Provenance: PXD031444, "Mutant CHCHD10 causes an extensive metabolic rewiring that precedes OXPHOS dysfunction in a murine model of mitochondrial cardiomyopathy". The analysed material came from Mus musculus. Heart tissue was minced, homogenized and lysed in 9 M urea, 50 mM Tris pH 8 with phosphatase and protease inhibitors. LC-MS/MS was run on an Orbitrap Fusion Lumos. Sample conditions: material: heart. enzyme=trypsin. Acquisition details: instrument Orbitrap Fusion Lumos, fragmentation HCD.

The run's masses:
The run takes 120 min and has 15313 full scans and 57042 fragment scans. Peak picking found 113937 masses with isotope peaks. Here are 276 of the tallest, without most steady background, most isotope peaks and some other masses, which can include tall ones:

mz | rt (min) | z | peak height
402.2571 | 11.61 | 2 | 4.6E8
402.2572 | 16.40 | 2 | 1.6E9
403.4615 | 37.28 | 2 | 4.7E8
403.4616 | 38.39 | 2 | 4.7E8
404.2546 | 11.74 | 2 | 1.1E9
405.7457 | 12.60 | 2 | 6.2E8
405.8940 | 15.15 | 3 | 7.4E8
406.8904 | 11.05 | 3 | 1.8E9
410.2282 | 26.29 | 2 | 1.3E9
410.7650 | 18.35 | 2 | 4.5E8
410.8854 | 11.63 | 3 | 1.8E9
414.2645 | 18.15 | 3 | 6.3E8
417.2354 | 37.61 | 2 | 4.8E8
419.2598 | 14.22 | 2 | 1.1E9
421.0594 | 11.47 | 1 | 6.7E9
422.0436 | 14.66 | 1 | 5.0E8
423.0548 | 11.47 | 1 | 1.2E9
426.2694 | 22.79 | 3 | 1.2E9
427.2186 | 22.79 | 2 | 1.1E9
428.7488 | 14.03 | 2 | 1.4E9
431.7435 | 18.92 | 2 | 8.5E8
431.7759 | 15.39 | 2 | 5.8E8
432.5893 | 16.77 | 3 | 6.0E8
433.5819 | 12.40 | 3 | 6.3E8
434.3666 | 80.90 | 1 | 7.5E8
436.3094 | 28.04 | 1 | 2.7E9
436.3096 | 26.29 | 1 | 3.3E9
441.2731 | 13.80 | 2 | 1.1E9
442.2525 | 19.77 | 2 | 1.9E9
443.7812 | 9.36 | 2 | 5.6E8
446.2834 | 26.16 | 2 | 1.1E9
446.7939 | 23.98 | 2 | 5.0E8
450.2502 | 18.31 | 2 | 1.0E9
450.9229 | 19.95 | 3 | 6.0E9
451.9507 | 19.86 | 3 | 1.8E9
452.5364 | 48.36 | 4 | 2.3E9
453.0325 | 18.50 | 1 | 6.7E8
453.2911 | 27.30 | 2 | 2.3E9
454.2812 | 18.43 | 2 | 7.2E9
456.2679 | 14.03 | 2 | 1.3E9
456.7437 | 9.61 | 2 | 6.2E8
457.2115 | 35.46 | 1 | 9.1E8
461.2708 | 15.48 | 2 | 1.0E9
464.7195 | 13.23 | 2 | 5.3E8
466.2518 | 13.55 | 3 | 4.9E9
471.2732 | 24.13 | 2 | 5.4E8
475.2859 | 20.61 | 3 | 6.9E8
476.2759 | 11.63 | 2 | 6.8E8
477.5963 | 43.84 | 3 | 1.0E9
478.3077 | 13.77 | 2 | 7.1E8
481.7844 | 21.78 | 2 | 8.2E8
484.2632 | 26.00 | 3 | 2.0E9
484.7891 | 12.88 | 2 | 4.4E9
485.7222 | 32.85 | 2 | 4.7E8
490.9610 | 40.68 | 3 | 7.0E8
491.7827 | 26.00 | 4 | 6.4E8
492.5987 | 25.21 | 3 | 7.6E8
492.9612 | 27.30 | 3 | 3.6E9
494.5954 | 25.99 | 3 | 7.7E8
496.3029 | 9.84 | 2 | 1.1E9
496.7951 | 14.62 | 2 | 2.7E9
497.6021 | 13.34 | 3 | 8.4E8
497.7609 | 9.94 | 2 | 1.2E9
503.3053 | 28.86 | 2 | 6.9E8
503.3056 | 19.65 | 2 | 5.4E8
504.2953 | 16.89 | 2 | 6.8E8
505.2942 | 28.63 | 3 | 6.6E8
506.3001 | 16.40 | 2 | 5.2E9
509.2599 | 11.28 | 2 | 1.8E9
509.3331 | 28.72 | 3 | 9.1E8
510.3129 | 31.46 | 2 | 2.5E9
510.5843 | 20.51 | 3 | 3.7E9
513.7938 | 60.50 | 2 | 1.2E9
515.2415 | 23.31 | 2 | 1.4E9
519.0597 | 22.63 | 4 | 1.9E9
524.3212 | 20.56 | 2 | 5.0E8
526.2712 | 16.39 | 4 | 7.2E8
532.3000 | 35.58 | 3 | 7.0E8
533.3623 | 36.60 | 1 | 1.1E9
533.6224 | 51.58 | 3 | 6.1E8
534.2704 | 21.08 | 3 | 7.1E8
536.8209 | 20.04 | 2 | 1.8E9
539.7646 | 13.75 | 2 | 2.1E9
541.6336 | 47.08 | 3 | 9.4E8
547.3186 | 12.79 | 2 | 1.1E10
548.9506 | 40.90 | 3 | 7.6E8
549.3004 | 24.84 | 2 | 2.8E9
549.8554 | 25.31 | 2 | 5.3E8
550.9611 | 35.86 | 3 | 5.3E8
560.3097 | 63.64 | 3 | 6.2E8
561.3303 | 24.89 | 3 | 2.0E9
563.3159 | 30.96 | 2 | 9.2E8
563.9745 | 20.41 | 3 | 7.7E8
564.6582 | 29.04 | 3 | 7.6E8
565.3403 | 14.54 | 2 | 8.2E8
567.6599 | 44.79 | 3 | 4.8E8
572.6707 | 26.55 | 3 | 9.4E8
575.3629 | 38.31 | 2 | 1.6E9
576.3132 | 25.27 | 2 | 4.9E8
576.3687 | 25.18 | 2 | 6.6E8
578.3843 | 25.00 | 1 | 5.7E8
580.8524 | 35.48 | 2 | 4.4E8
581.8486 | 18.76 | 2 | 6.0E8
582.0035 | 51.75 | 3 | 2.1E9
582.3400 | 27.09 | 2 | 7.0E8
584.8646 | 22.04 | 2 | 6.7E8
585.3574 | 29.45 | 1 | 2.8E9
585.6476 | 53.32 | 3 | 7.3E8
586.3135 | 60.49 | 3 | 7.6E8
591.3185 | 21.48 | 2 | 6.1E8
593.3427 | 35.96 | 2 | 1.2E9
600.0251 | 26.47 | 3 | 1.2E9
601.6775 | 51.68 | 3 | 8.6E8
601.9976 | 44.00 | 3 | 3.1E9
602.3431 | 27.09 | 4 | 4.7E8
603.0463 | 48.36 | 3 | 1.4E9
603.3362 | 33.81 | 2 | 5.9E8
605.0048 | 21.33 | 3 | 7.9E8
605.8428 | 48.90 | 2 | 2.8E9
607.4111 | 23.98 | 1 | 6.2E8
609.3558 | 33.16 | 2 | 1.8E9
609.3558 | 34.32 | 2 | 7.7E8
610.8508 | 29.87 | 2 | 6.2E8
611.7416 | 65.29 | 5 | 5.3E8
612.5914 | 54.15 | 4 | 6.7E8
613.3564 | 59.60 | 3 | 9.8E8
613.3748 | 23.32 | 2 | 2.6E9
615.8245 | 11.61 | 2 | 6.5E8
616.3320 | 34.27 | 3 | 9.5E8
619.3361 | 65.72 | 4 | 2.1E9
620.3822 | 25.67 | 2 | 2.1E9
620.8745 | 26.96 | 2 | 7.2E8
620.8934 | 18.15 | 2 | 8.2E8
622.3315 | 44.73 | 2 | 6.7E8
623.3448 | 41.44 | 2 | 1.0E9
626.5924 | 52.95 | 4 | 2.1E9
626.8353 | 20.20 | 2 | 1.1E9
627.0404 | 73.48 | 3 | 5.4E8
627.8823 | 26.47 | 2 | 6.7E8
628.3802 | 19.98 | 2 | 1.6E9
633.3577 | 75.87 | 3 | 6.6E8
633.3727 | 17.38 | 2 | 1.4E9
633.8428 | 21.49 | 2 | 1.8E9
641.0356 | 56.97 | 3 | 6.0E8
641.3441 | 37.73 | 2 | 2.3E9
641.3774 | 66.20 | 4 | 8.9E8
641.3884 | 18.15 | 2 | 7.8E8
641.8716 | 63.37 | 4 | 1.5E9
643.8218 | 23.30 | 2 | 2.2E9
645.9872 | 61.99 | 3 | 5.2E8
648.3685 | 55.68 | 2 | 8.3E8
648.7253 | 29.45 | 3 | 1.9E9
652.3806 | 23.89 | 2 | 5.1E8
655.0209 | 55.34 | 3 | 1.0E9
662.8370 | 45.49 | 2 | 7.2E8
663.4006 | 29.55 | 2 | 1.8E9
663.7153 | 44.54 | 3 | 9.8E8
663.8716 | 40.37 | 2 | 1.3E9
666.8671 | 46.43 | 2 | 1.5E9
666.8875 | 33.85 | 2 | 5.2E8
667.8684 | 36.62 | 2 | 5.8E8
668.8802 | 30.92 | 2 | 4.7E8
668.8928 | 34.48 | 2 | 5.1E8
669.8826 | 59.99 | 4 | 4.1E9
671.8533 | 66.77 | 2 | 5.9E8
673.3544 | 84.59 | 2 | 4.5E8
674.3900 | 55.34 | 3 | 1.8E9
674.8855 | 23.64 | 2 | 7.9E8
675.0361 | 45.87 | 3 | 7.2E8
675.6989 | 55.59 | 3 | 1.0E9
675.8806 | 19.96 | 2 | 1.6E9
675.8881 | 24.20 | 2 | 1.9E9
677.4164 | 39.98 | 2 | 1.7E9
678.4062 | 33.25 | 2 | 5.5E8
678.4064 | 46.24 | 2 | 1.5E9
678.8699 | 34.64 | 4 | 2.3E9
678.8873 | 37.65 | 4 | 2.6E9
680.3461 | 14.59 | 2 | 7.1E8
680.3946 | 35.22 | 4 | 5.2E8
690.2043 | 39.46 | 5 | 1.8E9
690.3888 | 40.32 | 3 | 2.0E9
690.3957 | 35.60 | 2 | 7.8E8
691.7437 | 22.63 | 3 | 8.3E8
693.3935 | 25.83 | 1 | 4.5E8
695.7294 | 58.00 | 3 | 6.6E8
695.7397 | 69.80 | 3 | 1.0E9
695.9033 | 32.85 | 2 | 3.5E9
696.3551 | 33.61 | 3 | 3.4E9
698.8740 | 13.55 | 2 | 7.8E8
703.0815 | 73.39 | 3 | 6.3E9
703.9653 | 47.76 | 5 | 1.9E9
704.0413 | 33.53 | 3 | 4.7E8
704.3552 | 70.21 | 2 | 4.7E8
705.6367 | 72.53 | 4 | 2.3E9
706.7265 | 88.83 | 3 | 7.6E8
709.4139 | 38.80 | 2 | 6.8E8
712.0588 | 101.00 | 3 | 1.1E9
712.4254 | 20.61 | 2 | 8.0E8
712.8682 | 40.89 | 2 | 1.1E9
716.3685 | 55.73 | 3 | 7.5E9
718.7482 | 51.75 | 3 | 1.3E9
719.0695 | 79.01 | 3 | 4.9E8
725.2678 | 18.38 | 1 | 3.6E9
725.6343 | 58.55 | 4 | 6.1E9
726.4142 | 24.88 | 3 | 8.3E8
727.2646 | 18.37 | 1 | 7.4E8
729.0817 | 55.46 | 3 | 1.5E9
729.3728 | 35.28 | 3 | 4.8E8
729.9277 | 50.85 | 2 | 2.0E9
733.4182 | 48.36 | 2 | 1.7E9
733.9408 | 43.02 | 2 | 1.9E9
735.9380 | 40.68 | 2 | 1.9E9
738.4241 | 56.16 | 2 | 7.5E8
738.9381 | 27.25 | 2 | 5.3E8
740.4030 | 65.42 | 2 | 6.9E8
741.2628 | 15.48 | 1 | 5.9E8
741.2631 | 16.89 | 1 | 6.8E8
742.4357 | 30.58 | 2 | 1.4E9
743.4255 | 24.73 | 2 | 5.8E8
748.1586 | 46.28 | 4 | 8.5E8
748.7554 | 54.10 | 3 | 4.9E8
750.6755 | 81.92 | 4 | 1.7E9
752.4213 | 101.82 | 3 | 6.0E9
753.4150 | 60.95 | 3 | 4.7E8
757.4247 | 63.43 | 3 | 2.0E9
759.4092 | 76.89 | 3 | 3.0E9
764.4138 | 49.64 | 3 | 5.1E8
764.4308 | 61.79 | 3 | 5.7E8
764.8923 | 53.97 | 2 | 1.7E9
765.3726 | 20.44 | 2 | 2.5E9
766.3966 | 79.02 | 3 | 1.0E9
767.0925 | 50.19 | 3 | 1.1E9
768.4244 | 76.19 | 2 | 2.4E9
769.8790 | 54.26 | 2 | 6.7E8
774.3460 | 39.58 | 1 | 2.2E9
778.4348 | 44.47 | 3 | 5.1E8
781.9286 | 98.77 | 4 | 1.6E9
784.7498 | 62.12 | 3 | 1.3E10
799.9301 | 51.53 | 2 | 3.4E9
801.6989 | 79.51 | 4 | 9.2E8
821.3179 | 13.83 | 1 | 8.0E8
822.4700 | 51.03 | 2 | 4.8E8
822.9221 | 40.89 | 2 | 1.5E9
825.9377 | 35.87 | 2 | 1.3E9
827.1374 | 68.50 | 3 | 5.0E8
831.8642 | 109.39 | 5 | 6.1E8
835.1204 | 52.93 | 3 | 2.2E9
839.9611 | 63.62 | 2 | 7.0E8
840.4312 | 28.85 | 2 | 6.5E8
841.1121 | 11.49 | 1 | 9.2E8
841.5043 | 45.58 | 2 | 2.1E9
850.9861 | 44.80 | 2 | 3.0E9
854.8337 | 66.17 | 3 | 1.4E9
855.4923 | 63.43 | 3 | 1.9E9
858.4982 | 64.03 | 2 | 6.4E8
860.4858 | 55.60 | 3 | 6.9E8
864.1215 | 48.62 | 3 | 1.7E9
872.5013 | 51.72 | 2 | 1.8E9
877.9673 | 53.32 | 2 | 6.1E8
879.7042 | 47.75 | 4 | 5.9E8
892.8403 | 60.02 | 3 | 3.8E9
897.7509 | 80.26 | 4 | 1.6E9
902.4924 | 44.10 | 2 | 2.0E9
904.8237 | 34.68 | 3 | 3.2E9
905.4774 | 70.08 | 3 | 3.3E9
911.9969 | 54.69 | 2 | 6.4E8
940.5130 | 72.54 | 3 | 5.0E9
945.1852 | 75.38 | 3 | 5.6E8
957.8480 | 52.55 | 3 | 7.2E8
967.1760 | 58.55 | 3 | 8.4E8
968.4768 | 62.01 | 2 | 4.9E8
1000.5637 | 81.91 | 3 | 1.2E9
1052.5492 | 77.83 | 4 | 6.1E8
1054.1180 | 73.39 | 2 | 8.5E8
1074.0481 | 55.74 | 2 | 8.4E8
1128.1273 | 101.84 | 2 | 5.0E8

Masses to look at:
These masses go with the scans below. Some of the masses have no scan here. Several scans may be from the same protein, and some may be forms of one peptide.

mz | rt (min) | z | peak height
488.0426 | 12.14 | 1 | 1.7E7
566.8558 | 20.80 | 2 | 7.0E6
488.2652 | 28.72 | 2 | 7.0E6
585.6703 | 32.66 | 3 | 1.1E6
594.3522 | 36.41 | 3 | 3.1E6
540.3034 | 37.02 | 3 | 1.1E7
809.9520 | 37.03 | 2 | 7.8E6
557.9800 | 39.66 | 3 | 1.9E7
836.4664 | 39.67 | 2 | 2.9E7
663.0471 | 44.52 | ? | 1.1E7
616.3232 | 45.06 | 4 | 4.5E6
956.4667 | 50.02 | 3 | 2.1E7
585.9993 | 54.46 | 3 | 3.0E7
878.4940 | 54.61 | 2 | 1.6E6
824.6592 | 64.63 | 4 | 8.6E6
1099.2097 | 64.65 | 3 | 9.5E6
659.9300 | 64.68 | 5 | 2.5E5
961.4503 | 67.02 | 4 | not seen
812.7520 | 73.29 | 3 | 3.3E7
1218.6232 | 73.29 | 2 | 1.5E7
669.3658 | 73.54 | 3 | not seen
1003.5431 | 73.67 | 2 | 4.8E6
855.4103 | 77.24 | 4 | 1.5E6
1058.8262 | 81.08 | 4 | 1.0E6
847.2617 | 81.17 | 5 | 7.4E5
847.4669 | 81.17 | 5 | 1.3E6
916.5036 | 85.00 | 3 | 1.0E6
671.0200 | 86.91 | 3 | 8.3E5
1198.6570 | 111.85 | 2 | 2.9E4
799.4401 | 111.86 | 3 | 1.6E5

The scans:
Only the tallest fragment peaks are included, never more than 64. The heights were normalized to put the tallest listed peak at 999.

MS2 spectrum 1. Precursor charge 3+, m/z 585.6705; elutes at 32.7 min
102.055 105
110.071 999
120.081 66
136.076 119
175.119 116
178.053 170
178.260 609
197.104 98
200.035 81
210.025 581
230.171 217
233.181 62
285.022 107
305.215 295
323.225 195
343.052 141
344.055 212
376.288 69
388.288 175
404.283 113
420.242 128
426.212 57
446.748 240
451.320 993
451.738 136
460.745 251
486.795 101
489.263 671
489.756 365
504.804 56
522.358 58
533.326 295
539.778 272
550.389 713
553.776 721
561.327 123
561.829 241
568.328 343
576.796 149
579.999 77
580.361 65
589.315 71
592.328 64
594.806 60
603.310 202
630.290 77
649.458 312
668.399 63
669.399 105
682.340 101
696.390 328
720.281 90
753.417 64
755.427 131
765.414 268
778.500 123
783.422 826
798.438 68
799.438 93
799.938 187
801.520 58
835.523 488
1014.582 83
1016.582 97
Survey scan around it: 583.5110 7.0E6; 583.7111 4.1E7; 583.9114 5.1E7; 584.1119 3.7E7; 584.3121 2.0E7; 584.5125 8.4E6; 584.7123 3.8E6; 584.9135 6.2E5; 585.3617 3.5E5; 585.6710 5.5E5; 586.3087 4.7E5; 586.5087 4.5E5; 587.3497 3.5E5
Identified fragments: 451.320: y1, 550.389: y2, 649.458: y3, 778.500: y4, 835.523: y5, 486.795: y6^2, 404.283: b1, 533.326: b2, 696.390: b3, 783.422: b4, 460.745: b5^2, 553.776: b7^2, 603.310: b8^2, 765.414: b4-H2O, 451.738: b5-H2O^2, 376.288: a1, 668.399: a3, 755.427: a4, 579.999: parent-NH3^3, 102.055: Imm-E, 110.071: Imm-H, 136.076: Imm-Y, 305.215: intact tag
Peptide call: (tmtpro)-VEYSHGEVVK(tmtpro), 99%

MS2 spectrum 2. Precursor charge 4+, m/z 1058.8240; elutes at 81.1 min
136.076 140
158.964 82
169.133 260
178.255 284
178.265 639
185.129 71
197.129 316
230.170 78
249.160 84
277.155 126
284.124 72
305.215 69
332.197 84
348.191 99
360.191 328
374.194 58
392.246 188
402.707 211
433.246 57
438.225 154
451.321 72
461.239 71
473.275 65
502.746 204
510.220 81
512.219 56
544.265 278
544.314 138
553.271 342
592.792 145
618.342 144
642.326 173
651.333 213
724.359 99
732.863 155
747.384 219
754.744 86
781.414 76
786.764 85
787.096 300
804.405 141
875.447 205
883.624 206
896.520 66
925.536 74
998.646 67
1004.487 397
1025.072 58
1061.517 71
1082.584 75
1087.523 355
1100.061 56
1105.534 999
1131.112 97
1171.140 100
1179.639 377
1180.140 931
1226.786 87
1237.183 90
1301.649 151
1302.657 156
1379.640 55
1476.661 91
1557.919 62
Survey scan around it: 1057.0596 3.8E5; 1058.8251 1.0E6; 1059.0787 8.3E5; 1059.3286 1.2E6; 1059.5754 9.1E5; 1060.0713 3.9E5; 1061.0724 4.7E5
Identified fragments: 451.321: y1, 883.624: y2, 998.646: y3, 1557.919: y8, 896.520: y10^2, 1025.072: y13^2, 1082.584: y14^2, 1131.112: y15^2, 1179.639: y16^2, 786.764: y16^3, 392.246: b1, 618.342: b3, 747.384: b4, 804.405: b5, 875.447: b6, 1004.487: b7, 1105.534: b8, 1301.649: b10, 1087.523: b8-H2O, 284.124: PDA internal, 348.191: YLA internal, 360.191: PVY internal, 461.239: TPVY internal, 473.275: PVYL internal, 510.220: PPDAE internal, 544.314: PVYLA internal, 136.076: Imm-Y, 305.215: intact tag, 1180.140: y16^2 M+1, 1302.657: b10 M+1
Peptide call: (tmtpro)-SPEEGAETPVYLALLPPDAEGPHGQFVQDK(tmtpro)K(tmtpro), 99%

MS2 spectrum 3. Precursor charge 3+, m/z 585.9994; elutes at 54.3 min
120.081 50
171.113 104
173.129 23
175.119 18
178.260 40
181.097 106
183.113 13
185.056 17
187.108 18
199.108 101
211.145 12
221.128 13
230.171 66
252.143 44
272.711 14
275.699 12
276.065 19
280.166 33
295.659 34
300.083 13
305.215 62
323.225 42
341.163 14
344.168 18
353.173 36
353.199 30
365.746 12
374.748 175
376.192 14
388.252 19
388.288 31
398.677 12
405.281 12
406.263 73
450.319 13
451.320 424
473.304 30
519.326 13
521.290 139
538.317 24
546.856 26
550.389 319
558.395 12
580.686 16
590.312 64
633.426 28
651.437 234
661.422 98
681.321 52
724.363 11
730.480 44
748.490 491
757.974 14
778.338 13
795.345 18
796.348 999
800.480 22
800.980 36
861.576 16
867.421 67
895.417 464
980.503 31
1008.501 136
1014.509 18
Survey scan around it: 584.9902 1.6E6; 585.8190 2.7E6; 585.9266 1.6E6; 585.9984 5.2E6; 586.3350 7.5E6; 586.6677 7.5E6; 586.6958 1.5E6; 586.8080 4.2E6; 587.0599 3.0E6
Identified fragments: 451.320: y1, 550.389: y2, 275.699: y2^2, 651.437: y3, 748.490: y4, 374.748: y4^2, 861.576: y5, 406.263: b1, 521.290: b2, 681.321: b3, 796.348: b4, 895.417: b5, 1008.501: b6, 633.426: y3-H2O, 730.480: y4-H2O, 365.746: y4-H2O^2, 778.338: b4-H2O, 867.421: a5, 980.503: a6, 171.113: PT-CO internal, 181.097: PT-H2O internal, 199.108: PT internal, 211.145: LP internal, 276.065: DC(cam) internal, 305.215: intact tag
Peptide call: (tmtpro)-TDC(cam)DVLPTVK(tmtpro), 99%

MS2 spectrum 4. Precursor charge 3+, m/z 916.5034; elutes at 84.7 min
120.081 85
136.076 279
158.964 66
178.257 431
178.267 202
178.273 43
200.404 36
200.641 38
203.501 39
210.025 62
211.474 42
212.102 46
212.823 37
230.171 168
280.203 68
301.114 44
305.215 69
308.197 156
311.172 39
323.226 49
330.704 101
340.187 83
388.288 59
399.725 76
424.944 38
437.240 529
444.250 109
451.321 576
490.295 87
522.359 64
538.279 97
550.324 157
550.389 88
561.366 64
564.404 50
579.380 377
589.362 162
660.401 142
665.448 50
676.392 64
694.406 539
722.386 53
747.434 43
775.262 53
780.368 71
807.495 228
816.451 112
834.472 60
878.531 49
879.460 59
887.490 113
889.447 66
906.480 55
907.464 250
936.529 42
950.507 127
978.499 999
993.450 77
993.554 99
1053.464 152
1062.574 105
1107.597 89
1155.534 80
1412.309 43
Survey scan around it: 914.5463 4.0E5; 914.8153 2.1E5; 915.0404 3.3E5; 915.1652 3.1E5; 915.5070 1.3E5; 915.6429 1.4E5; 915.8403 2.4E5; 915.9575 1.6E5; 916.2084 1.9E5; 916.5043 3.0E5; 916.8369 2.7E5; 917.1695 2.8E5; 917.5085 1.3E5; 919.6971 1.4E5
Identified fragments: 451.321: y1, 522.359: y2, 579.380: y3, 694.406: y4, 807.495: y5, 936.529: y6, 993.554: y7, 1107.597: y8, 490.295: b2, 589.362: b3, 660.401: b4, 747.434: b5, 907.464: b6, 978.499: b7, 676.392: y4-H2O, 889.447: b6-H2O, 561.366: a3, 950.507: a7, 301.114: NGE internal, 308.197: PPL internal, 340.187: PLE internal, 437.240: PPLE internal, 550.324: PPLEI internal, 305.215: intact tag
Peptide call: (tmtpro)-GQVASC(cam)APPLEILNGEIN(deam)GAK(tmtpro), 99%

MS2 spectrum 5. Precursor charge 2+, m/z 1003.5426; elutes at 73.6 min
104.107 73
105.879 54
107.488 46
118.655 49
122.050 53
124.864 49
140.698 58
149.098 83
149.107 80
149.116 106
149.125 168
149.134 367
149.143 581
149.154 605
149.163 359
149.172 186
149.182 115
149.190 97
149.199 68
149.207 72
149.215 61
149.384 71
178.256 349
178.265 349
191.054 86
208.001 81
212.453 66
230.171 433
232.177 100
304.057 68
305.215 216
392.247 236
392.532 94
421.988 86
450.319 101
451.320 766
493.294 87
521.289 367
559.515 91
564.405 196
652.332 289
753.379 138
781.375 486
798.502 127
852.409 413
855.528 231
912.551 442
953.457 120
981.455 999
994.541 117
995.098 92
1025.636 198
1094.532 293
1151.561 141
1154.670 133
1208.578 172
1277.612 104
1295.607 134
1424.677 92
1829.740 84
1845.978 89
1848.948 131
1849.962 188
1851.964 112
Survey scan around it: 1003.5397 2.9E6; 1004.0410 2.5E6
Identified fragments: 451.320: y1, 564.405: y2, 798.502: y4, 855.528: y5, 912.551: y6, 1025.636: y7, 1154.670: y8, 392.247: b1, 521.289: b2, 652.332: b3, 781.375: b4, 852.409: b5, 981.455: b6, 1094.532: b7, 1151.561: b8, 1208.578: b9, 1295.607: b10, 1277.612: b10-H2O, 1424.677: b11-H2O, 493.294: a2, 753.379: a4, 953.457: a6, 994.541: parent-H2O^2, 305.215: intact tag
Peptide call: (tmtpro)-SEMEAELGGSFIK(tmtpro), 99%

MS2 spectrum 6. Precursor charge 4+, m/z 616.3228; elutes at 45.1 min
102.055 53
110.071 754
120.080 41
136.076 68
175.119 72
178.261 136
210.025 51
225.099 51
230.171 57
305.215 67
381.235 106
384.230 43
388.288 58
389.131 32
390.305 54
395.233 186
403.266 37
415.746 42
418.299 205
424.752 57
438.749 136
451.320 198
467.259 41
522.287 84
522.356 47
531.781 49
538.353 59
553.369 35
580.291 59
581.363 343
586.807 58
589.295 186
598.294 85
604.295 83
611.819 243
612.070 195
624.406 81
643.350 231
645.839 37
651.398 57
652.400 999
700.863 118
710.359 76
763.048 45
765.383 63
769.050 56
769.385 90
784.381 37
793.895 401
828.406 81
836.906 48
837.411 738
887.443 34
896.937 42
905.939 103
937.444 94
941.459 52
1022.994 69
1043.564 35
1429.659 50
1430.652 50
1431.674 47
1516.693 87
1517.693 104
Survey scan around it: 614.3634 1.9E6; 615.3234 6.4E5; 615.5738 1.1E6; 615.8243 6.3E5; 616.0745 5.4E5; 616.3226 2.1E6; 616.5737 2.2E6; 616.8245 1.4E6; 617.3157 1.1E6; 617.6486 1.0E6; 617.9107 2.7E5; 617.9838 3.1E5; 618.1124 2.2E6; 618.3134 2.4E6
Identified fragments: 175.119: y1, 384.230: y3^2, 1043.564: y5, 522.287: y5^2, 586.807: y6^2, 643.350: y7^2, 700.863: y8^2, 765.383: y9^2, 793.895: y10^2, 837.411: y11^2, 905.939: y12^2, 604.295: y12^3, 941.459: y13^2, 1022.994: y14^2, 418.299: b1, 581.363: b2, 652.400: b3, 395.233: b4^2, 438.749: b5^2, 467.259: b6^2, 531.781: b7^2, 589.295: b8^2, 645.839: b9^2, 710.359: b10^2, 828.406: y11-H2O^2, 896.937: y12-H2O^2, 580.291: b8-H2O^2, 390.305: a1, 553.369: a2, 624.406: a3, 611.819: parent-H2O^4, 612.070: parent-NH3^4, 225.099: HS internal, 389.131: SGED internal, 102.055: Imm-E, 110.071: Imm-H, 120.080: Imm-F, 136.076: Imm-Y, 305.215: intact tag
Peptide call: (tmtpro)-IYAHSGEDIEFEC(cam)K(tmtpro)R, 99%

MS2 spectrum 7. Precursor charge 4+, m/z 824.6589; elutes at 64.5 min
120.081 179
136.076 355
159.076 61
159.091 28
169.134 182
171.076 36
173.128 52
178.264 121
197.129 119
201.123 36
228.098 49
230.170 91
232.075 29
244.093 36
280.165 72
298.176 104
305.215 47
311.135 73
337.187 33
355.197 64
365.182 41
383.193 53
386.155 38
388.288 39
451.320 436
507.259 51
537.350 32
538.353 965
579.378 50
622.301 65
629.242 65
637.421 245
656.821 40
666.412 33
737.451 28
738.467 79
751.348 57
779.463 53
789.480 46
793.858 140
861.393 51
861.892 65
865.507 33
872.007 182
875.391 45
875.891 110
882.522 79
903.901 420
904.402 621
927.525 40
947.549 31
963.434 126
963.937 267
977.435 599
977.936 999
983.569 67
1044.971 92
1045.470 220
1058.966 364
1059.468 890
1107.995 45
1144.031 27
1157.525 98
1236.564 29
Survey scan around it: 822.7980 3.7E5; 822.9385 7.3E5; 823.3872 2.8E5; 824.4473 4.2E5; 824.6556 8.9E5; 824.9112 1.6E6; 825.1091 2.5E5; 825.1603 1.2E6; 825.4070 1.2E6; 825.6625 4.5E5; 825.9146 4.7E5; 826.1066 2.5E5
Identified fragments: 451.320: y1, 538.353: y2, 637.421: y3, 738.467: y4, 882.522: y6, 983.569: y7, 622.301: b3, 751.348: b4, 656.821: b8^2, 793.858: b10^2, 875.391: b11^2, 903.901: b12^2, 977.435: b13^2, 1058.966: b14^2, 159.076: TG internal, 169.134: PV-CO internal, 173.128: VT-CO internal, 197.129: PV internal, 201.123: VT internal, 280.165: PVT-H2O internal, 298.176: PVT internal, 355.197: PVTG internal, 507.259: FYPV internal, 120.081: Imm-F, 136.076: Imm-Y, 305.215: intact tag, 904.402: b12^2 M+1, 977.936: b13^2 M+1, 1059.468: b14^2 M+1
Peptide call: (tmtpro)-SDDEIRYEC(cam)NYGFYPVTGSTVSK(tmtpro), 99%

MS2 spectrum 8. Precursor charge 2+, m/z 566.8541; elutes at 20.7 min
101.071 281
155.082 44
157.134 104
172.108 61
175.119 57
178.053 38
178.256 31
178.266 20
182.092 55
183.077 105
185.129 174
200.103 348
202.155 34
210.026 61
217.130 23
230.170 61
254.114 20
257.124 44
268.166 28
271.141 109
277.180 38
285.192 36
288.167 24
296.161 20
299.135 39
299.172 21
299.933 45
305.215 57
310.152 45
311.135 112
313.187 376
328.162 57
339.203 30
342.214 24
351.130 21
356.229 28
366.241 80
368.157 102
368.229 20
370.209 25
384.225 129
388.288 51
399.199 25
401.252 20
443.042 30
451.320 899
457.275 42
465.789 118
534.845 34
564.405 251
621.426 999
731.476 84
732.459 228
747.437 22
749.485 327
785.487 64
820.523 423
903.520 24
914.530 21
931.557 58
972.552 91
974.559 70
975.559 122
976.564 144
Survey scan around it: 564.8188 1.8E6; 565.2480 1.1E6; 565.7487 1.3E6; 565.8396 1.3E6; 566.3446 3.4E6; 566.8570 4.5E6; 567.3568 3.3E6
Identified fragments: 451.320: y1, 564.405: y2, 621.426: y3, 749.485: y4, 820.523: y5, 185.129: b2, 313.187: b3, 384.225: b4, 731.476: y4-H2O, 732.459: y4-NH3, 931.557: y6-NH3, 296.161: b3-NH3, 157.134: a2, 285.192: a3, 356.229: a4, 172.108: AQ-CO internal, 200.103: AQ internal, 257.124: AQG internal, 271.141: AQA internal, 299.172: QGL internal, 328.162: QAQ internal, 370.209: AQGL internal, 399.199: AQAQ internal, 101.071: Imm-Q, 305.215: intact tag
Peptide call: IAQAQGLK(tmtpro), 99%

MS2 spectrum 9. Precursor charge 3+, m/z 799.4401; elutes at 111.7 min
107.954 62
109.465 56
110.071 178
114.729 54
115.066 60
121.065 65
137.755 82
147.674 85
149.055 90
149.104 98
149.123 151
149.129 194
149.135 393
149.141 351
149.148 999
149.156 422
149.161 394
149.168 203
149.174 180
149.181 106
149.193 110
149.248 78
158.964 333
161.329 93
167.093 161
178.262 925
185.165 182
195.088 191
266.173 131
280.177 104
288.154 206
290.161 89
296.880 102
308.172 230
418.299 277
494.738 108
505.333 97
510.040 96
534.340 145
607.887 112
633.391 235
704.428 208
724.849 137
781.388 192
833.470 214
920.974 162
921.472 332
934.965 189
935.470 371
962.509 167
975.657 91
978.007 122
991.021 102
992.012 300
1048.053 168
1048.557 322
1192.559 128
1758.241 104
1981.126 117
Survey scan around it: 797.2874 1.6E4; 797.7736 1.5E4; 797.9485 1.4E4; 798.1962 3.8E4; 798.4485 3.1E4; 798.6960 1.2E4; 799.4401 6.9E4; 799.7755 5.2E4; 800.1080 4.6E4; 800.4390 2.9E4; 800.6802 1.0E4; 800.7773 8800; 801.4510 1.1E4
Identified fragments: 418.299: b1, 505.333: b2, 633.391: b3, 704.428: b4, 833.470: b5, 962.509: b6, 1192.559: b8, 934.965: b14^2, 1048.053: b16^2, 110.071: Imm-H, 935.470: b14^2 M+1, 1048.557: b16^2 M+1
Peptide call: (tmtpro)-ISQAEEDDQQLLGHLLLVA, 99%

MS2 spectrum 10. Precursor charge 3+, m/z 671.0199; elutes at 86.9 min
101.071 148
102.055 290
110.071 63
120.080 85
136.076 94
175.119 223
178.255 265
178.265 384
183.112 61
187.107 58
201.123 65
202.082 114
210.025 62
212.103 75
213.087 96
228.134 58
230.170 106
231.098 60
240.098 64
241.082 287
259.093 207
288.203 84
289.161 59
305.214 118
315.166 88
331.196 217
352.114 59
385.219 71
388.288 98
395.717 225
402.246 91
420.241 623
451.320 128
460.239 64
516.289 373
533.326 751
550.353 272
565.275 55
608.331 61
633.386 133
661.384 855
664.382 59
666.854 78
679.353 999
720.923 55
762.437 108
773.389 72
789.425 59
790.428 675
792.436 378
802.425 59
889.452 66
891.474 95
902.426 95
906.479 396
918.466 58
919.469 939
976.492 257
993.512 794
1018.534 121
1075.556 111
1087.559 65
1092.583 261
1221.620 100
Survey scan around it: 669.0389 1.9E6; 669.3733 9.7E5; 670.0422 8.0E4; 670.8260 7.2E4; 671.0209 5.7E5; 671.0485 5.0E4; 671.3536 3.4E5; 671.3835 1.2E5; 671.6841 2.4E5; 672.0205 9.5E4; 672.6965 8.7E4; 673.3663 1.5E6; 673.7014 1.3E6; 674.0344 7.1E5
Identified fragments: 175.119: y1, 288.203: y2, 402.246: y3, 516.289: y4, 679.353: y5, 792.436: y6, 906.479: y7, 993.512: y8, 1092.583: y9, 1221.620: y10, 420.241: b1, 533.326: b2, 661.384: b3, 790.428: b4, 919.469: b5, 1018.534: b6, 385.219: y3-NH3, 889.452: y7-NH3, 976.492: y8-NH3, 1075.556: y9-NH3, 1087.559: b7-H2O, 633.386: a3, 891.474: a5, 187.107: VS internal, 202.082: SN internal, 228.134: NL internal, 231.098: EE-CO internal, 241.082: EE-H2O internal, 259.093: EE internal, 315.166: SNL internal, 101.071: Imm-Q, 102.055: Imm-E, 136.076: Imm-Y, 305.214: intact tag
Peptide call: (tmtpro)-DLQEEVSNLYNNIR, 99%

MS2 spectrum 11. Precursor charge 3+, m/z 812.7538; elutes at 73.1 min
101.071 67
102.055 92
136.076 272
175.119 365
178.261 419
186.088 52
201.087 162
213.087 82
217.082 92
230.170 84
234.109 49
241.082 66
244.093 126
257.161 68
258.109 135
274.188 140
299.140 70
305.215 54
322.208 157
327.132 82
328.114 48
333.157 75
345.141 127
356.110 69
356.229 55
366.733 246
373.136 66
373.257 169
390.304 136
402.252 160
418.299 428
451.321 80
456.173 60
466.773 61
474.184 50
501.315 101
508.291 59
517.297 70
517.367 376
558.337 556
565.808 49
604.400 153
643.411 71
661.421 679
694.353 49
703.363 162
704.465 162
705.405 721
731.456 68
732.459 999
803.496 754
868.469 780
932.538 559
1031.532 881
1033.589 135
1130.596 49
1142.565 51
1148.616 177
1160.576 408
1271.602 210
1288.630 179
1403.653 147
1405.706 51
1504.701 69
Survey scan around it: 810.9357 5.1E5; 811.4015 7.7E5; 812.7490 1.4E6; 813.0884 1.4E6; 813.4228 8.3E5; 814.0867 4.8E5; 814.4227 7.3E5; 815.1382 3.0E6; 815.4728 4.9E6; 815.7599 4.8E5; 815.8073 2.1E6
Identified fragments: 175.119: y1, 274.188: y2, 373.257: y3, 501.315: y4, 558.337: y5, 705.405: y6, 868.469: y7, 1031.532: y8, 1160.576: y9, 1288.630: y10, 1403.653: y11, 1504.701: y12, 418.299: b1, 517.367: b2, 604.400: b3, 661.421: b4, 732.459: b5, 803.496: b6, 932.538: b7, 1033.589: b8, 1148.616: b9, 1405.706: b11, 257.161: y2-NH3, 356.229: y3-NH3, 1142.565: y9-H2O, 1271.602: y10-NH3, 643.411: b4-H2O, 1130.596: b9-H2O, 390.304: a1, 704.465: a5, 186.088: GQ internal, 201.087: AE internal, 217.082: TD internal, 244.093: DQ internal, 258.109: QE internal, 299.140: YY-CO internal, 327.132: YY internal, 333.157: FGQ internal, 345.141: TDQ internal, 373.136: DQE internal, 474.184: ETDQ internal, 101.071: Imm-Q, 102.055: Imm-E, 136.076: Imm-Y, 305.215: intact tag
Peptide call: (tmtpro)-IVSGAAETDQEYYFGQVVR, 99%

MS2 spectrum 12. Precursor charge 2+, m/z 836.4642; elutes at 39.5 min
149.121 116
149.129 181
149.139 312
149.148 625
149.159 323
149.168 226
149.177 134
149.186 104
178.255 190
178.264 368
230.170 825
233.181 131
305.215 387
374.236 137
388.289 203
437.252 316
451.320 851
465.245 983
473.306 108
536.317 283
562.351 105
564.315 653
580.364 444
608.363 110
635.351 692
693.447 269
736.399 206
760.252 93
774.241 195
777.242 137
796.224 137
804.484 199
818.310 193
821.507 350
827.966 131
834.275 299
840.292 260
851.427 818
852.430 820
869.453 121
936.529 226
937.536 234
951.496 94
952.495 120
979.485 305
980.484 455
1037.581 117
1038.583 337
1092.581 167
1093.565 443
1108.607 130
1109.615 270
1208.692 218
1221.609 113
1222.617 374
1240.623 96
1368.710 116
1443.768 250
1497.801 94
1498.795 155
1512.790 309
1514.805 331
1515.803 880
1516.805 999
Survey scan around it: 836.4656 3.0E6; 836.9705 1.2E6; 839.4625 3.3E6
Identified fragments: 451.320: y1, 580.364: y2, 693.447: y3, 821.507: y4, 936.529: y5, 1037.581: y6, 465.245: b1, 564.315: b2, 635.351: b3, 736.399: b4, 851.427: b5, 979.485: b6, 1221.609: b8, 562.351: y2-H2O, 804.484: y4-NH3, 437.252: a1, 536.317: a2, 951.496: a6, 305.215: intact tag, 852.430: b5 M+1, 937.536: y5 M+1
Peptide call: (tmtpro)-C(cam)VATDQLEK(tmtpro), 99%

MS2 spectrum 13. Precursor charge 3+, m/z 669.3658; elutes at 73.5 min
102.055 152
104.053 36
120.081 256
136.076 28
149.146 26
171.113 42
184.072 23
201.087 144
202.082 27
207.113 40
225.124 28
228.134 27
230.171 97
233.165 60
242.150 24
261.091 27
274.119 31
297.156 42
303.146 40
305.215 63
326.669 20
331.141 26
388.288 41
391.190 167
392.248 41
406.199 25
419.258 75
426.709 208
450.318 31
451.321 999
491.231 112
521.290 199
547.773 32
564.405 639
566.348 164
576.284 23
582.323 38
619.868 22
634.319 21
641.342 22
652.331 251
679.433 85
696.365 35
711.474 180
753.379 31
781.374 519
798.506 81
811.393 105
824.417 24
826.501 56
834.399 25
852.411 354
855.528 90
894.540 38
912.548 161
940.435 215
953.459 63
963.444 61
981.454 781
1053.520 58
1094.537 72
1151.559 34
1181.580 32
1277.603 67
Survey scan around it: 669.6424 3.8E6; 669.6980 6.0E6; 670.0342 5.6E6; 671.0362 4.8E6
The same neutral mass as scan 5, at another charge and at about the same time. Shared peaks include that scan's b6, b7, b8, y1, y2, y4, y5 and y6.
Identified fragments: 451.321: y1, 564.405: y2, 711.474: y3, 798.506: y4, 855.528: y5, 912.548: y6, 392.248: b1, 521.290: b2, 652.331: b3, 781.374: b4, 852.411: b5, 981.454: b6, 1094.537: b7, 1151.559: b8, 419.258: y5-H2O^2, 894.540: y6-H2O, 634.319: b3-H2O, 834.399: b5-H2O, 963.444: b6-H2O, 1277.603: b10-H2O, 753.379: a4, 824.417: a5, 953.459: a6, 171.113: LG internal, 184.072: GGS-H2O internal, 201.087: EA internal, 202.082: GGS internal, 228.134: LGG internal, 261.091: EM internal, 102.055: Imm-E, 104.053: Imm-M, 120.081: Imm-F, 305.215: intact tag
Peptide call: (tmtpro)-SEMEAELGGSFIK(tmtpro), 99%
Probable co-eluting peptide: (tmtpro)-NYNDELQFLDK(tmtpro), charge 3, m/z 669.70; its peaks: 566.348: y2, 582.323: b2, 679.433: y3, 696.365: b3, 811.393: b4, 826.501: y4, 940.435: b5, 1053.520: b6, 1181.580: b7

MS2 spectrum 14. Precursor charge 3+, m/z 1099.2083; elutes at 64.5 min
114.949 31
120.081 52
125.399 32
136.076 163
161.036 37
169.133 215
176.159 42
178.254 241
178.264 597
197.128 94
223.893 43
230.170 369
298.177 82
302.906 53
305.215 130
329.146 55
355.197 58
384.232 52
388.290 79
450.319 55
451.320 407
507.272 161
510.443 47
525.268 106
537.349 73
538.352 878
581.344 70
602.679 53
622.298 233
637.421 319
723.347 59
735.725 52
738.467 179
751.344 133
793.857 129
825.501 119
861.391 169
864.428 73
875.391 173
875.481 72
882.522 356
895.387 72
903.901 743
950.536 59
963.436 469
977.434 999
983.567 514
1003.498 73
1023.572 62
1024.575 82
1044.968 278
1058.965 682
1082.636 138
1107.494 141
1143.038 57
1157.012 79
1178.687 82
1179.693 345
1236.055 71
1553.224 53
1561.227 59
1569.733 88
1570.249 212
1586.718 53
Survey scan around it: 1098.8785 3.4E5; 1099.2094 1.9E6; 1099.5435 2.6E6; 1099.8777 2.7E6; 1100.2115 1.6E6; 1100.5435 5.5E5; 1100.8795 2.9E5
The same neutral mass as scan 7, at another charge and at about the same time. The peaks in common include scan 7's b13^2, b14^2, y1, y2, y3, y4, y6 and y7.
Identified fragments: 451.320: y1, 538.352: y2, 637.421: y3, 738.467: y4, 825.501: y5, 882.522: y6, 983.567: y7, 1082.636: y8, 1179.693: y9, 507.272: b2, 622.298: b3, 751.344: b4, 864.428: b5, 1586.718: b10, 793.857: b10^2, 875.391: b11^2, 903.901: b12^2, 977.434: b13^2, 1058.965: b14^2, 1107.494: b15^2, 1236.055: b18^2, 581.344: y9-H2O^2, 1003.498: b6-NH3, 895.387: b12-NH3^2, 723.347: a4, 169.133: PV-CO internal, 197.128: PV internal, 298.177: PVT internal, 355.197: PVTG internal, 120.081: Imm-F, 136.076: Imm-Y, 305.215: intact tag
Peptide call: (tmtpro)-SDDEIRYEC(cam)NYGFYPVTGSTVSK(tmtpro), 99%

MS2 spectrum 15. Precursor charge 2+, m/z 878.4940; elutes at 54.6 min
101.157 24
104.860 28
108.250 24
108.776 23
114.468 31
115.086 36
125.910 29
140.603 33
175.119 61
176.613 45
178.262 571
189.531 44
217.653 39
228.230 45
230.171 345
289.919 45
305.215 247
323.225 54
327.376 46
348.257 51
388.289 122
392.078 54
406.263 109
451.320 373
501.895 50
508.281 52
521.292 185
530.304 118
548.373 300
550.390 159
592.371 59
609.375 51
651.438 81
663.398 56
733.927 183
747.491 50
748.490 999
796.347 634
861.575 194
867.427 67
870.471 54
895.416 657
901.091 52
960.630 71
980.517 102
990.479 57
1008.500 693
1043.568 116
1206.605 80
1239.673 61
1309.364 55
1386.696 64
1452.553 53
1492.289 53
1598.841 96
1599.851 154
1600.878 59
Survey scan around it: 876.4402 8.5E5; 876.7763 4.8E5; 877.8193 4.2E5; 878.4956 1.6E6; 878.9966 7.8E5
Same neutral mass as scan 3, in a different charge state and at about the same time. Shared peaks include that scan's b4, b5, b6, y1, y2, y3, y4 and y5.
Identified fragments: 451.320: y1, 550.390: y2, 651.438: y3, 748.490: y4, 861.575: y5, 406.263: b1, 521.292: b2, 796.347: b4, 895.416: b5, 1008.500: b6, 1206.605: b8, 867.427: a5, 305.215: intact tag
Peptide call: (tmtpro)-TDC(cam)DVLPTVK(tmtpro), 99%

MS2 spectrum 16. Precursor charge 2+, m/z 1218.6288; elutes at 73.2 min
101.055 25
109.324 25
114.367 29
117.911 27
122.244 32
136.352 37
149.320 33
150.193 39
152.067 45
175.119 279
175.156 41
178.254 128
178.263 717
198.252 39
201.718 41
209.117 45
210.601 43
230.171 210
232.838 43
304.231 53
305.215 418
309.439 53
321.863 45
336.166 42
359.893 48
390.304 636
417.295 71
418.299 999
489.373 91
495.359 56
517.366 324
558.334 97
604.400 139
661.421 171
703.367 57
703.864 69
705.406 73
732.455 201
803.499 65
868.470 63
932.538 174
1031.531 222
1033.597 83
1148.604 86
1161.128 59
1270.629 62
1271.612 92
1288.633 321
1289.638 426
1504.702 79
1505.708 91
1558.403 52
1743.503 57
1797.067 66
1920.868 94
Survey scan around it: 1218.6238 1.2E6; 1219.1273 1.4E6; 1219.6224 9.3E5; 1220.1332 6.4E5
The same neutral mass as scan 11, at another charge and at about the same time. The peaks in common include scan 11's b9, y1, y5, y6, y7, y8, y10 and y12.
Identified fragments: 175.119: y1, 558.334: y5, 705.406: y6, 868.470: y7, 1031.531: y8, 1288.633: y10, 1504.702: y12, 418.299: b1, 517.366: b2, 604.400: b3, 661.421: b4, 732.455: b5, 803.499: b6, 932.538: b7, 1033.597: b8, 1148.604: b9, 1270.629: y10-H2O, 1271.612: y10-NH3, 390.304: a1, 489.373: a2, 305.215: intact tag, 1289.638: y10 M+1, 1505.708: y12 M+1
Peptide call: (tmtpro)-IVSGAAETDQEYYFGQVVR, 99%

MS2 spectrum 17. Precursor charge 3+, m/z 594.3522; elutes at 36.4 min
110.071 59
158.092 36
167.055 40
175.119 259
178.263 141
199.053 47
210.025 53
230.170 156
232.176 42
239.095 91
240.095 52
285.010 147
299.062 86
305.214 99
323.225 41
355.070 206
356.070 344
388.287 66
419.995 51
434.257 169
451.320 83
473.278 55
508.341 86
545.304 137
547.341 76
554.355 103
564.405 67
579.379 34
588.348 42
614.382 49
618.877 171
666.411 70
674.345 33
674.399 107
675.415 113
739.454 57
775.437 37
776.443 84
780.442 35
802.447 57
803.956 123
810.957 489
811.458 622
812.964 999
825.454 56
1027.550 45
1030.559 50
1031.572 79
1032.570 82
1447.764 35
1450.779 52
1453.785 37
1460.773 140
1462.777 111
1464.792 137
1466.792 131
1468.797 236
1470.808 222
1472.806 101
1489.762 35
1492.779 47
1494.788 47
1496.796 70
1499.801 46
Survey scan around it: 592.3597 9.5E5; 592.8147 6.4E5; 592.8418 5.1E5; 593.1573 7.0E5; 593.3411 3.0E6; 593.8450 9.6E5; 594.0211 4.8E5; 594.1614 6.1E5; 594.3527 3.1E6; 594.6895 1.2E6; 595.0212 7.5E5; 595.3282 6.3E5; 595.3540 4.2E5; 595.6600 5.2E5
Identified fragments: 175.119: y1, 545.304: y4, 674.345: y5, 674.399: y8^2, 434.257: b1, 547.341: b2, 554.355: b4^2, 618.877: b5^2, 675.415: b6^2, 739.454: b7^2, 158.092: y1-NH3, 666.411: b6-H2O^2, 588.348: parent-H2O^3, 305.214: intact tag
Peptide call: (tmtpro)-ELQK(tmtpro)ELQER, 99%

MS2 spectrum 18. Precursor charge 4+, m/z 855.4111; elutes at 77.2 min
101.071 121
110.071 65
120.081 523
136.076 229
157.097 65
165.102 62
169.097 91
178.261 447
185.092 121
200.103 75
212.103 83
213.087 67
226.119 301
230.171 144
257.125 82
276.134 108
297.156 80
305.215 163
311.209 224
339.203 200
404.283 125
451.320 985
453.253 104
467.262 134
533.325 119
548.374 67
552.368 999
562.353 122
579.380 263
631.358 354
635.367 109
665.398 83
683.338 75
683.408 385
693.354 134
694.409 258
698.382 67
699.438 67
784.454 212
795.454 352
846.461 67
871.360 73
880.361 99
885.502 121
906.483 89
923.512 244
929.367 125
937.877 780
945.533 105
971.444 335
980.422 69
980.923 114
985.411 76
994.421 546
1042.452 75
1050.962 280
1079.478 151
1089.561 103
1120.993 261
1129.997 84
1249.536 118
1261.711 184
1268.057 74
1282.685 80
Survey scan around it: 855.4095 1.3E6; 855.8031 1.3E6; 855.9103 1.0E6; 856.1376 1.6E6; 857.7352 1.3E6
Identified fragments: 451.320: y1, 552.368: y2, 683.408: y3, 784.454: y4, 885.502: y5, 404.283: b1, 533.325: b2, 693.354: b3, 971.444: b5, 1249.536: b7, 880.361: b12^2, 937.877: b13^2, 994.421: b14^2, 1050.962: b15^2, 1079.478: b16^2, 1129.997: b17^2, 665.398: y3-H2O, 871.360: b12-H2O^2, 929.367: b13-NH3^2, 985.411: b14-H2O^2, 1042.452: b15-NH3^2, 1120.993: b17-H2O^2, 276.134: FQ internal, 101.071: Imm-Q, 110.071: Imm-H, 120.081: Imm-F, 136.076: Imm-Y, 305.215: intact tag
Peptide call: (tmtpro)-VEC(cam)YDYDNDGSHDLIGTFQTTMTK(tmtpro), 99%

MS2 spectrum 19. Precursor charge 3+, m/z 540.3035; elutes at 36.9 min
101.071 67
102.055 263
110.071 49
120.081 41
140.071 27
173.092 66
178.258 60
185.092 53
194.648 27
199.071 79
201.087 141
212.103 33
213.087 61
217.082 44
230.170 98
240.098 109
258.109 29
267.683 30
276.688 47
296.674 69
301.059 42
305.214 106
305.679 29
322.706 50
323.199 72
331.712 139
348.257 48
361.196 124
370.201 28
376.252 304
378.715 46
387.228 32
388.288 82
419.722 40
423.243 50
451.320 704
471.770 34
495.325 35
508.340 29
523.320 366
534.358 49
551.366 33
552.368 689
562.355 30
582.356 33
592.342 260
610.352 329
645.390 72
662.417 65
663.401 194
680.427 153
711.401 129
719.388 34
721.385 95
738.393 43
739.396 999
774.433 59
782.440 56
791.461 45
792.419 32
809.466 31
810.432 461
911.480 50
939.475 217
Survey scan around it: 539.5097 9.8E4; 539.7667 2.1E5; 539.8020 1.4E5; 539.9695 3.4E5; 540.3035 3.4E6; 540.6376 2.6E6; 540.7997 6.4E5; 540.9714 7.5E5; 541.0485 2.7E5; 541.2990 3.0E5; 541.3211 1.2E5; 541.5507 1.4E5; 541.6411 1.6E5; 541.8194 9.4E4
Identified fragments: 451.320: y1, 552.368: y2, 276.688: y2^2, 680.427: y3, 809.466: y4, 376.252: b1, 523.320: b2, 610.352: b3, 739.396: b4, 810.432: b5, 939.475: b6, 534.358: y2-H2O, 267.683: y2-H2O^2, 662.417: y3-H2O, 663.401: y3-NH3, 331.712: y3-H2O^2, 791.461: y4-H2O, 592.342: b3-H2O, 721.385: b4-H2O, 792.419: b5-H2O, 348.257: a1, 495.325: a2, 582.356: a3, 711.401: a4, 782.440: a5, 911.480: a6, 173.092: EA-CO internal, 199.071: SE-H2O internal, 201.087: EA internal, 217.082: SE internal, 240.098: EQ-H2O internal, 258.109: EQ internal, 101.071: Imm-Q, 102.055: Imm-E, 120.081: Imm-F, 305.214: intact tag
Peptide call: (tmtpro)-AFSEAEQTK(tmtpro), 99%

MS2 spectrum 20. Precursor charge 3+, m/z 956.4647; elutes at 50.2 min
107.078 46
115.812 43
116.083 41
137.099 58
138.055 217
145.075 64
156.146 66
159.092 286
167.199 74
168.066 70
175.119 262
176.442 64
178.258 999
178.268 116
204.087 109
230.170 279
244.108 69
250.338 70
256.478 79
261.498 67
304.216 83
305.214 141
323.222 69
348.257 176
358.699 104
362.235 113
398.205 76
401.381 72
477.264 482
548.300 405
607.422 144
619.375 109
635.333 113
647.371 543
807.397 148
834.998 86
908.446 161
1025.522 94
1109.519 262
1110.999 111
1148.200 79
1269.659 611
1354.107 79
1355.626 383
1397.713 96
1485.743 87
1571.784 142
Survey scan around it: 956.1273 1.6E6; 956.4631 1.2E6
Identified fragments: 175.119: y1, 607.422: y2, 304.216: y2^2, 1269.659: y7, 635.333: y7^2, 1397.713: y8, 1571.784: y10, 362.235: b1, 477.264: b2, 548.300: b3, 647.371: b4, 807.397: b5, 908.446: b6, 1109.519: b9, 619.375: a4, 244.108: GW internal, 159.092: Imm-W, 305.214: intact tag
Peptide call: (tmtpro)-GDAVC(cam)TGSGWSSQPFC(cam)EEK(tmtpro)R via the M+1 peak, 99%

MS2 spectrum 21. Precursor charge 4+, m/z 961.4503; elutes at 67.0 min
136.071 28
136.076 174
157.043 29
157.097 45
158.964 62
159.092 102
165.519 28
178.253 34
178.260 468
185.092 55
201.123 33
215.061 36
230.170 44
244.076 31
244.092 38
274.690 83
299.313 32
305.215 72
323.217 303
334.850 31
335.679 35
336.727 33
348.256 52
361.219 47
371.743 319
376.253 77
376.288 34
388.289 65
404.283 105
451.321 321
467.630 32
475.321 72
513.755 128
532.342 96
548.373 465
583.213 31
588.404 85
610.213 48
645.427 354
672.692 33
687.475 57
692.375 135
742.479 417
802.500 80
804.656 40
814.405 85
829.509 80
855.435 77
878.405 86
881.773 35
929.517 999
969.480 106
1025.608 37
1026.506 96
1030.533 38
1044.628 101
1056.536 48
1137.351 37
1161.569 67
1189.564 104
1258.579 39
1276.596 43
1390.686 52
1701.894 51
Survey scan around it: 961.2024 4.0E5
Identified fragments: 451.321: y1, 548.373: y2, 274.690: y2^2, 645.427: y3, 323.217: y3^2, 742.479: y4, 371.743: y4^2, 829.509: y5, 404.283: b1, 532.342: b2, 692.375: b3, 855.435: b4, 969.480: b5, 1026.506: b6, 1189.564: b7, 1276.596: b8, 1258.579: b8-H2O, 376.288: a1, 1161.569: a7, 157.097: SP-CO internal, 185.092: SP internal, 201.123: SL internal, 244.092: QN(deam) internal, 136.076: Imm-Y, 159.092: Imm-W, 305.215: intact tag
Peptide call: (tmtpro)-VQC(cam)YNGYSLQN(deam)GQDTMTC(cam)TENGWSPPPK(tmtpro) via the M+1 peak, 45%; alternatively (tmtpro)-VQC(cam)YNGYSLQNGQDTMTC(cam)TEN(deam)GWSPPPK(tmtpro) via the M+1 peak, 40%; alternatively none of these, 15%

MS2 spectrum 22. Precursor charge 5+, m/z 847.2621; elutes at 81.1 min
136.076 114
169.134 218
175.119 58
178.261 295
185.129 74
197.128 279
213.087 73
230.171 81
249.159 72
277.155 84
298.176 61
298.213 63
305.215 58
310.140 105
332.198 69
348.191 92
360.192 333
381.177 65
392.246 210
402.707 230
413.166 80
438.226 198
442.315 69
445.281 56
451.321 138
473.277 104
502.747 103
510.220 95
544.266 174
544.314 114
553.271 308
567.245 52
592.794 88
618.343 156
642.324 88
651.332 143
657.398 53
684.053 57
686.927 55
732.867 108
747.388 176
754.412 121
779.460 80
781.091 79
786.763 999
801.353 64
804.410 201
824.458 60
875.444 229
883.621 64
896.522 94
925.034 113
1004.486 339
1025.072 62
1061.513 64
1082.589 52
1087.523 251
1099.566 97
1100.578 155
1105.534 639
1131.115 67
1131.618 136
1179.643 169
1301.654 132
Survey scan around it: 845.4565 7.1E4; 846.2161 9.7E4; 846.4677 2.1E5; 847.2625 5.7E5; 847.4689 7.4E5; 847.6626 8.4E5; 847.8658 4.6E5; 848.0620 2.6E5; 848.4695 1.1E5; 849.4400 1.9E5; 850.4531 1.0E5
Same neutral mass as scan 2, in a different charge state and at about the same time. Shared peaks include that scan's y1, y2, y10^2, y13^2, y14^2, y15^2, y16^2 and y16^3.
Identified fragments: 451.321: y1, 883.621: y2, 442.315: y2^2, 686.927: y6^2, 779.460: y8^2, 896.522: y10^2, 925.034: y11^2, 1025.072: y13^2, 1082.589: y14^2, 1131.115: y15^2, 754.412: y15^3, 1179.643: y16^2, 786.763: y16^3, 824.458: y17^3, 392.246: b1, 618.343: b3, 747.388: b4, 804.410: b5, 875.444: b6, 1004.486: b7, 1105.534: b8, 1301.654: b10, 1087.523: b8-H2O, 169.134: PV-CO internal, 185.129: LA internal, 197.128: PV internal, 213.087: PD internal, 249.159: YL-CO internal, 277.155: YL internal, 298.176: TPV internal, 298.213: LAL internal, 310.140: PPD internal, 348.191: YLA internal, 360.192: PVY internal, 381.177: PPDA internal, 413.166: PEEG internal, 473.277: PVYL internal, 510.220: PPDAE internal, 544.314: PVYLA internal, 567.245: PPDAEG internal, 657.398: PVYLAL internal, 136.076: Imm-Y, 305.215: intact tag, 1131.618: y15^2 M+1
Peptide call: (tmtpro)-SPEEGAETPVYLALLPPDAEGPHGQFVQDK(tmtpro)K(tmtpro), 99%

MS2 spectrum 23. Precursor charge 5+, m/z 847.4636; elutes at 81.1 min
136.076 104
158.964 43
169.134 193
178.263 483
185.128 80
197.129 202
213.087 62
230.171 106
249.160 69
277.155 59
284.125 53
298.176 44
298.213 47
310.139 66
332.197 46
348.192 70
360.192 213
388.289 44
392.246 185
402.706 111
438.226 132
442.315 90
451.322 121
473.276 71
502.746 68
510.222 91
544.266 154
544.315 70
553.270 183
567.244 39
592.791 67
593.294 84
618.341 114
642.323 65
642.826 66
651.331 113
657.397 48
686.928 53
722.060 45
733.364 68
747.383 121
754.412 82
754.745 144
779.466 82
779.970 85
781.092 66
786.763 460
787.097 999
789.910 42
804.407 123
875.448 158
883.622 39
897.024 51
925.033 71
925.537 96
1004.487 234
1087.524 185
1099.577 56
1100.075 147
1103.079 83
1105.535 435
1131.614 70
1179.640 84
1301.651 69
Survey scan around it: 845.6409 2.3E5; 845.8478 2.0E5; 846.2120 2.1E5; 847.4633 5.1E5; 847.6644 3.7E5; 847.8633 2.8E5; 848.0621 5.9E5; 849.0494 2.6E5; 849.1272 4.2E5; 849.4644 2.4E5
Identified fragments: 451.322: y1, 883.622: y2, 442.315: y2^2, 686.928: y6^2, 779.466: y8^2, 925.033: y11^2, 722.060: y14^3, 754.412: y15^3, 1179.640: y16^2, 786.763: y16^3, 392.246: b1, 618.341: b3, 747.383: b4, 804.407: b5, 875.448: b6, 1004.487: b7, 1105.535: b8, 1301.651: b10, 1087.524: b8-H2O, 284.125: PDA internal, 298.176: TPV internal, 298.213: LAL internal, 310.139: PPD internal, 348.192: YLA internal, 360.192: PVY internal, 473.276: PVYL internal, 510.222: PPDAE internal, 544.315: PVYLA internal, 567.244: PPDAEG internal, 657.397: PVYLAL internal, 136.076: Imm-Y, 754.745: y15^3 M+1, 779.970: y8^2 M+1, 787.097: y16^3 M+1, 925.537: y11^2 M+1
Peptide call: (tmtpro)-SPEEGAETPVYLALLPPDAEGPHGQFVQDK(tmtpro)K(tmtpro) via the M+1 peak, 99%

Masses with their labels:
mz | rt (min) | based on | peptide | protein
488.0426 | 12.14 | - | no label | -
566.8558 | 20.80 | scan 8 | IAQAQGLK(tmtpro) | Hint2
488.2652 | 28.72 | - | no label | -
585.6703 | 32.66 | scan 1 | (tmtpro)-VEYSHGEVVK(tmtpro) | Cfh
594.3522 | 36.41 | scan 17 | (tmtpro)-ELQK(tmtpro)ELQER | Bzw2
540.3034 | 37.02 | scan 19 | (tmtpro)-AFSEAEQTK(tmtpro) | Bzw2
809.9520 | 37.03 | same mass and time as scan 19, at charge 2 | (tmtpro)-AFSEAEQTK(tmtpro) | Bzw2
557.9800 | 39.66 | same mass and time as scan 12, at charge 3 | (tmtpro)-C(cam)VATDQLEK(tmtpro) | Cfh
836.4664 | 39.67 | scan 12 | (tmtpro)-C(cam)VATDQLEK(tmtpro) | Cfh
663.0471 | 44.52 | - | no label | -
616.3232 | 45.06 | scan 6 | (tmtpro)-IYAHSGEDIEFEC(cam)K(tmtpro)R | a variant or close relative of Cfh
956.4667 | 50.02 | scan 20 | (tmtpro)-GDAVC(cam)TGSGWSSQPFC(cam)EEK(tmtpro)R via the M+1 peak | Cfh
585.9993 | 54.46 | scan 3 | (tmtpro)-TDC(cam)DVLPTVK(tmtpro) | Cfh
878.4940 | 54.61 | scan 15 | (tmtpro)-TDC(cam)DVLPTVK(tmtpro) | Cfh
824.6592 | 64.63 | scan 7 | (tmtpro)-SDDEIRYEC(cam)NYGFYPVTGSTVSK(tmtpro) | Cfh
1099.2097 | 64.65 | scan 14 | (tmtpro)-SDDEIRYEC(cam)NYGFYPVTGSTVSK(tmtpro) | Cfh
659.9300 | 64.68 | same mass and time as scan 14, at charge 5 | (tmtpro)-SDDEIRYEC(cam)NYGFYPVTGSTVSK(tmtpro) | Cfh
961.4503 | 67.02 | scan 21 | (tmtpro)-VQC(cam)YNGYSLQN(deam)GQDTMTC(cam)TENGWSPPPK(tmtpro) via the M+1 peak (uncertain) | Cfh
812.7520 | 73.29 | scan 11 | (tmtpro)-IVSGAAETDQEYYFGQVVR | Cfh
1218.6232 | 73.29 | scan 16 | (tmtpro)-IVSGAAETDQEYYFGQVVR | Cfh
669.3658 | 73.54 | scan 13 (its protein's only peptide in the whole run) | (tmtpro)-SEMEAELGGSFIK(tmtpro) | Nudt13 (rests on one peptide)
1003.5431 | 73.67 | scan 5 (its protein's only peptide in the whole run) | (tmtpro)-SEMEAELGGSFIK(tmtpro) | Nudt13 (rests on one peptide)
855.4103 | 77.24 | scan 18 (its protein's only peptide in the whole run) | (tmtpro)-VEC(cam)YDYDNDGSHDLIGTFQTTMTK(tmtpro) | Cpne3 (rests on one peptide)
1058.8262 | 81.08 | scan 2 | (tmtpro)-SPEEGAETPVYLALLPPDAEGPHGQFVQDK(tmtpro)K(tmtpro) | Cbr1
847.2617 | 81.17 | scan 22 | (tmtpro)-SPEEGAETPVYLALLPPDAEGPHGQFVQDK(tmtpro)K(tmtpro) | Cbr1
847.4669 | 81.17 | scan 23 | (tmtpro)-SPEEGAETPVYLALLPPDAEGPHGQFVQDK(tmtpro)K(tmtpro) via the M+1 peak | Cbr1
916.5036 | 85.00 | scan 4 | (tmtpro)-GQVASC(cam)APPLEILNGEIN(deam)GAK(tmtpro) | Cfh
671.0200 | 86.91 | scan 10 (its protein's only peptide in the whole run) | (tmtpro)-DLQEEVSNLYNNIR | Ufl1 (rests on one peptide)
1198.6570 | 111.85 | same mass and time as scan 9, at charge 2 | (tmtpro)-ISQAEEDDQQLLGHLLLVA | Hint2
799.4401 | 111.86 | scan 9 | (tmtpro)-ISQAEEDDQQLLGHLLLVA | Hint2

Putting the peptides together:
- Scans 1, 3, 4, 6, 7, 11, 12, 14, 15, 16, 20 and 21: 9 peptides of Complement factor H (Cfh, P06909) or of its close relatives.
- Scans 8 and 9: 2 peptides of Adenosine 5'-monophosphoramidase HINT2 (Hint2, Q9D0S9). These scans cover residues 100-118 and 121-128 of its 163 residues.
- Scans 17 and 19: 2 peptides of eIF5-mimic protein 1 (Bzw2, Q91VK1). These scans cover residues 142-150 and 257-265 of its 419 residues.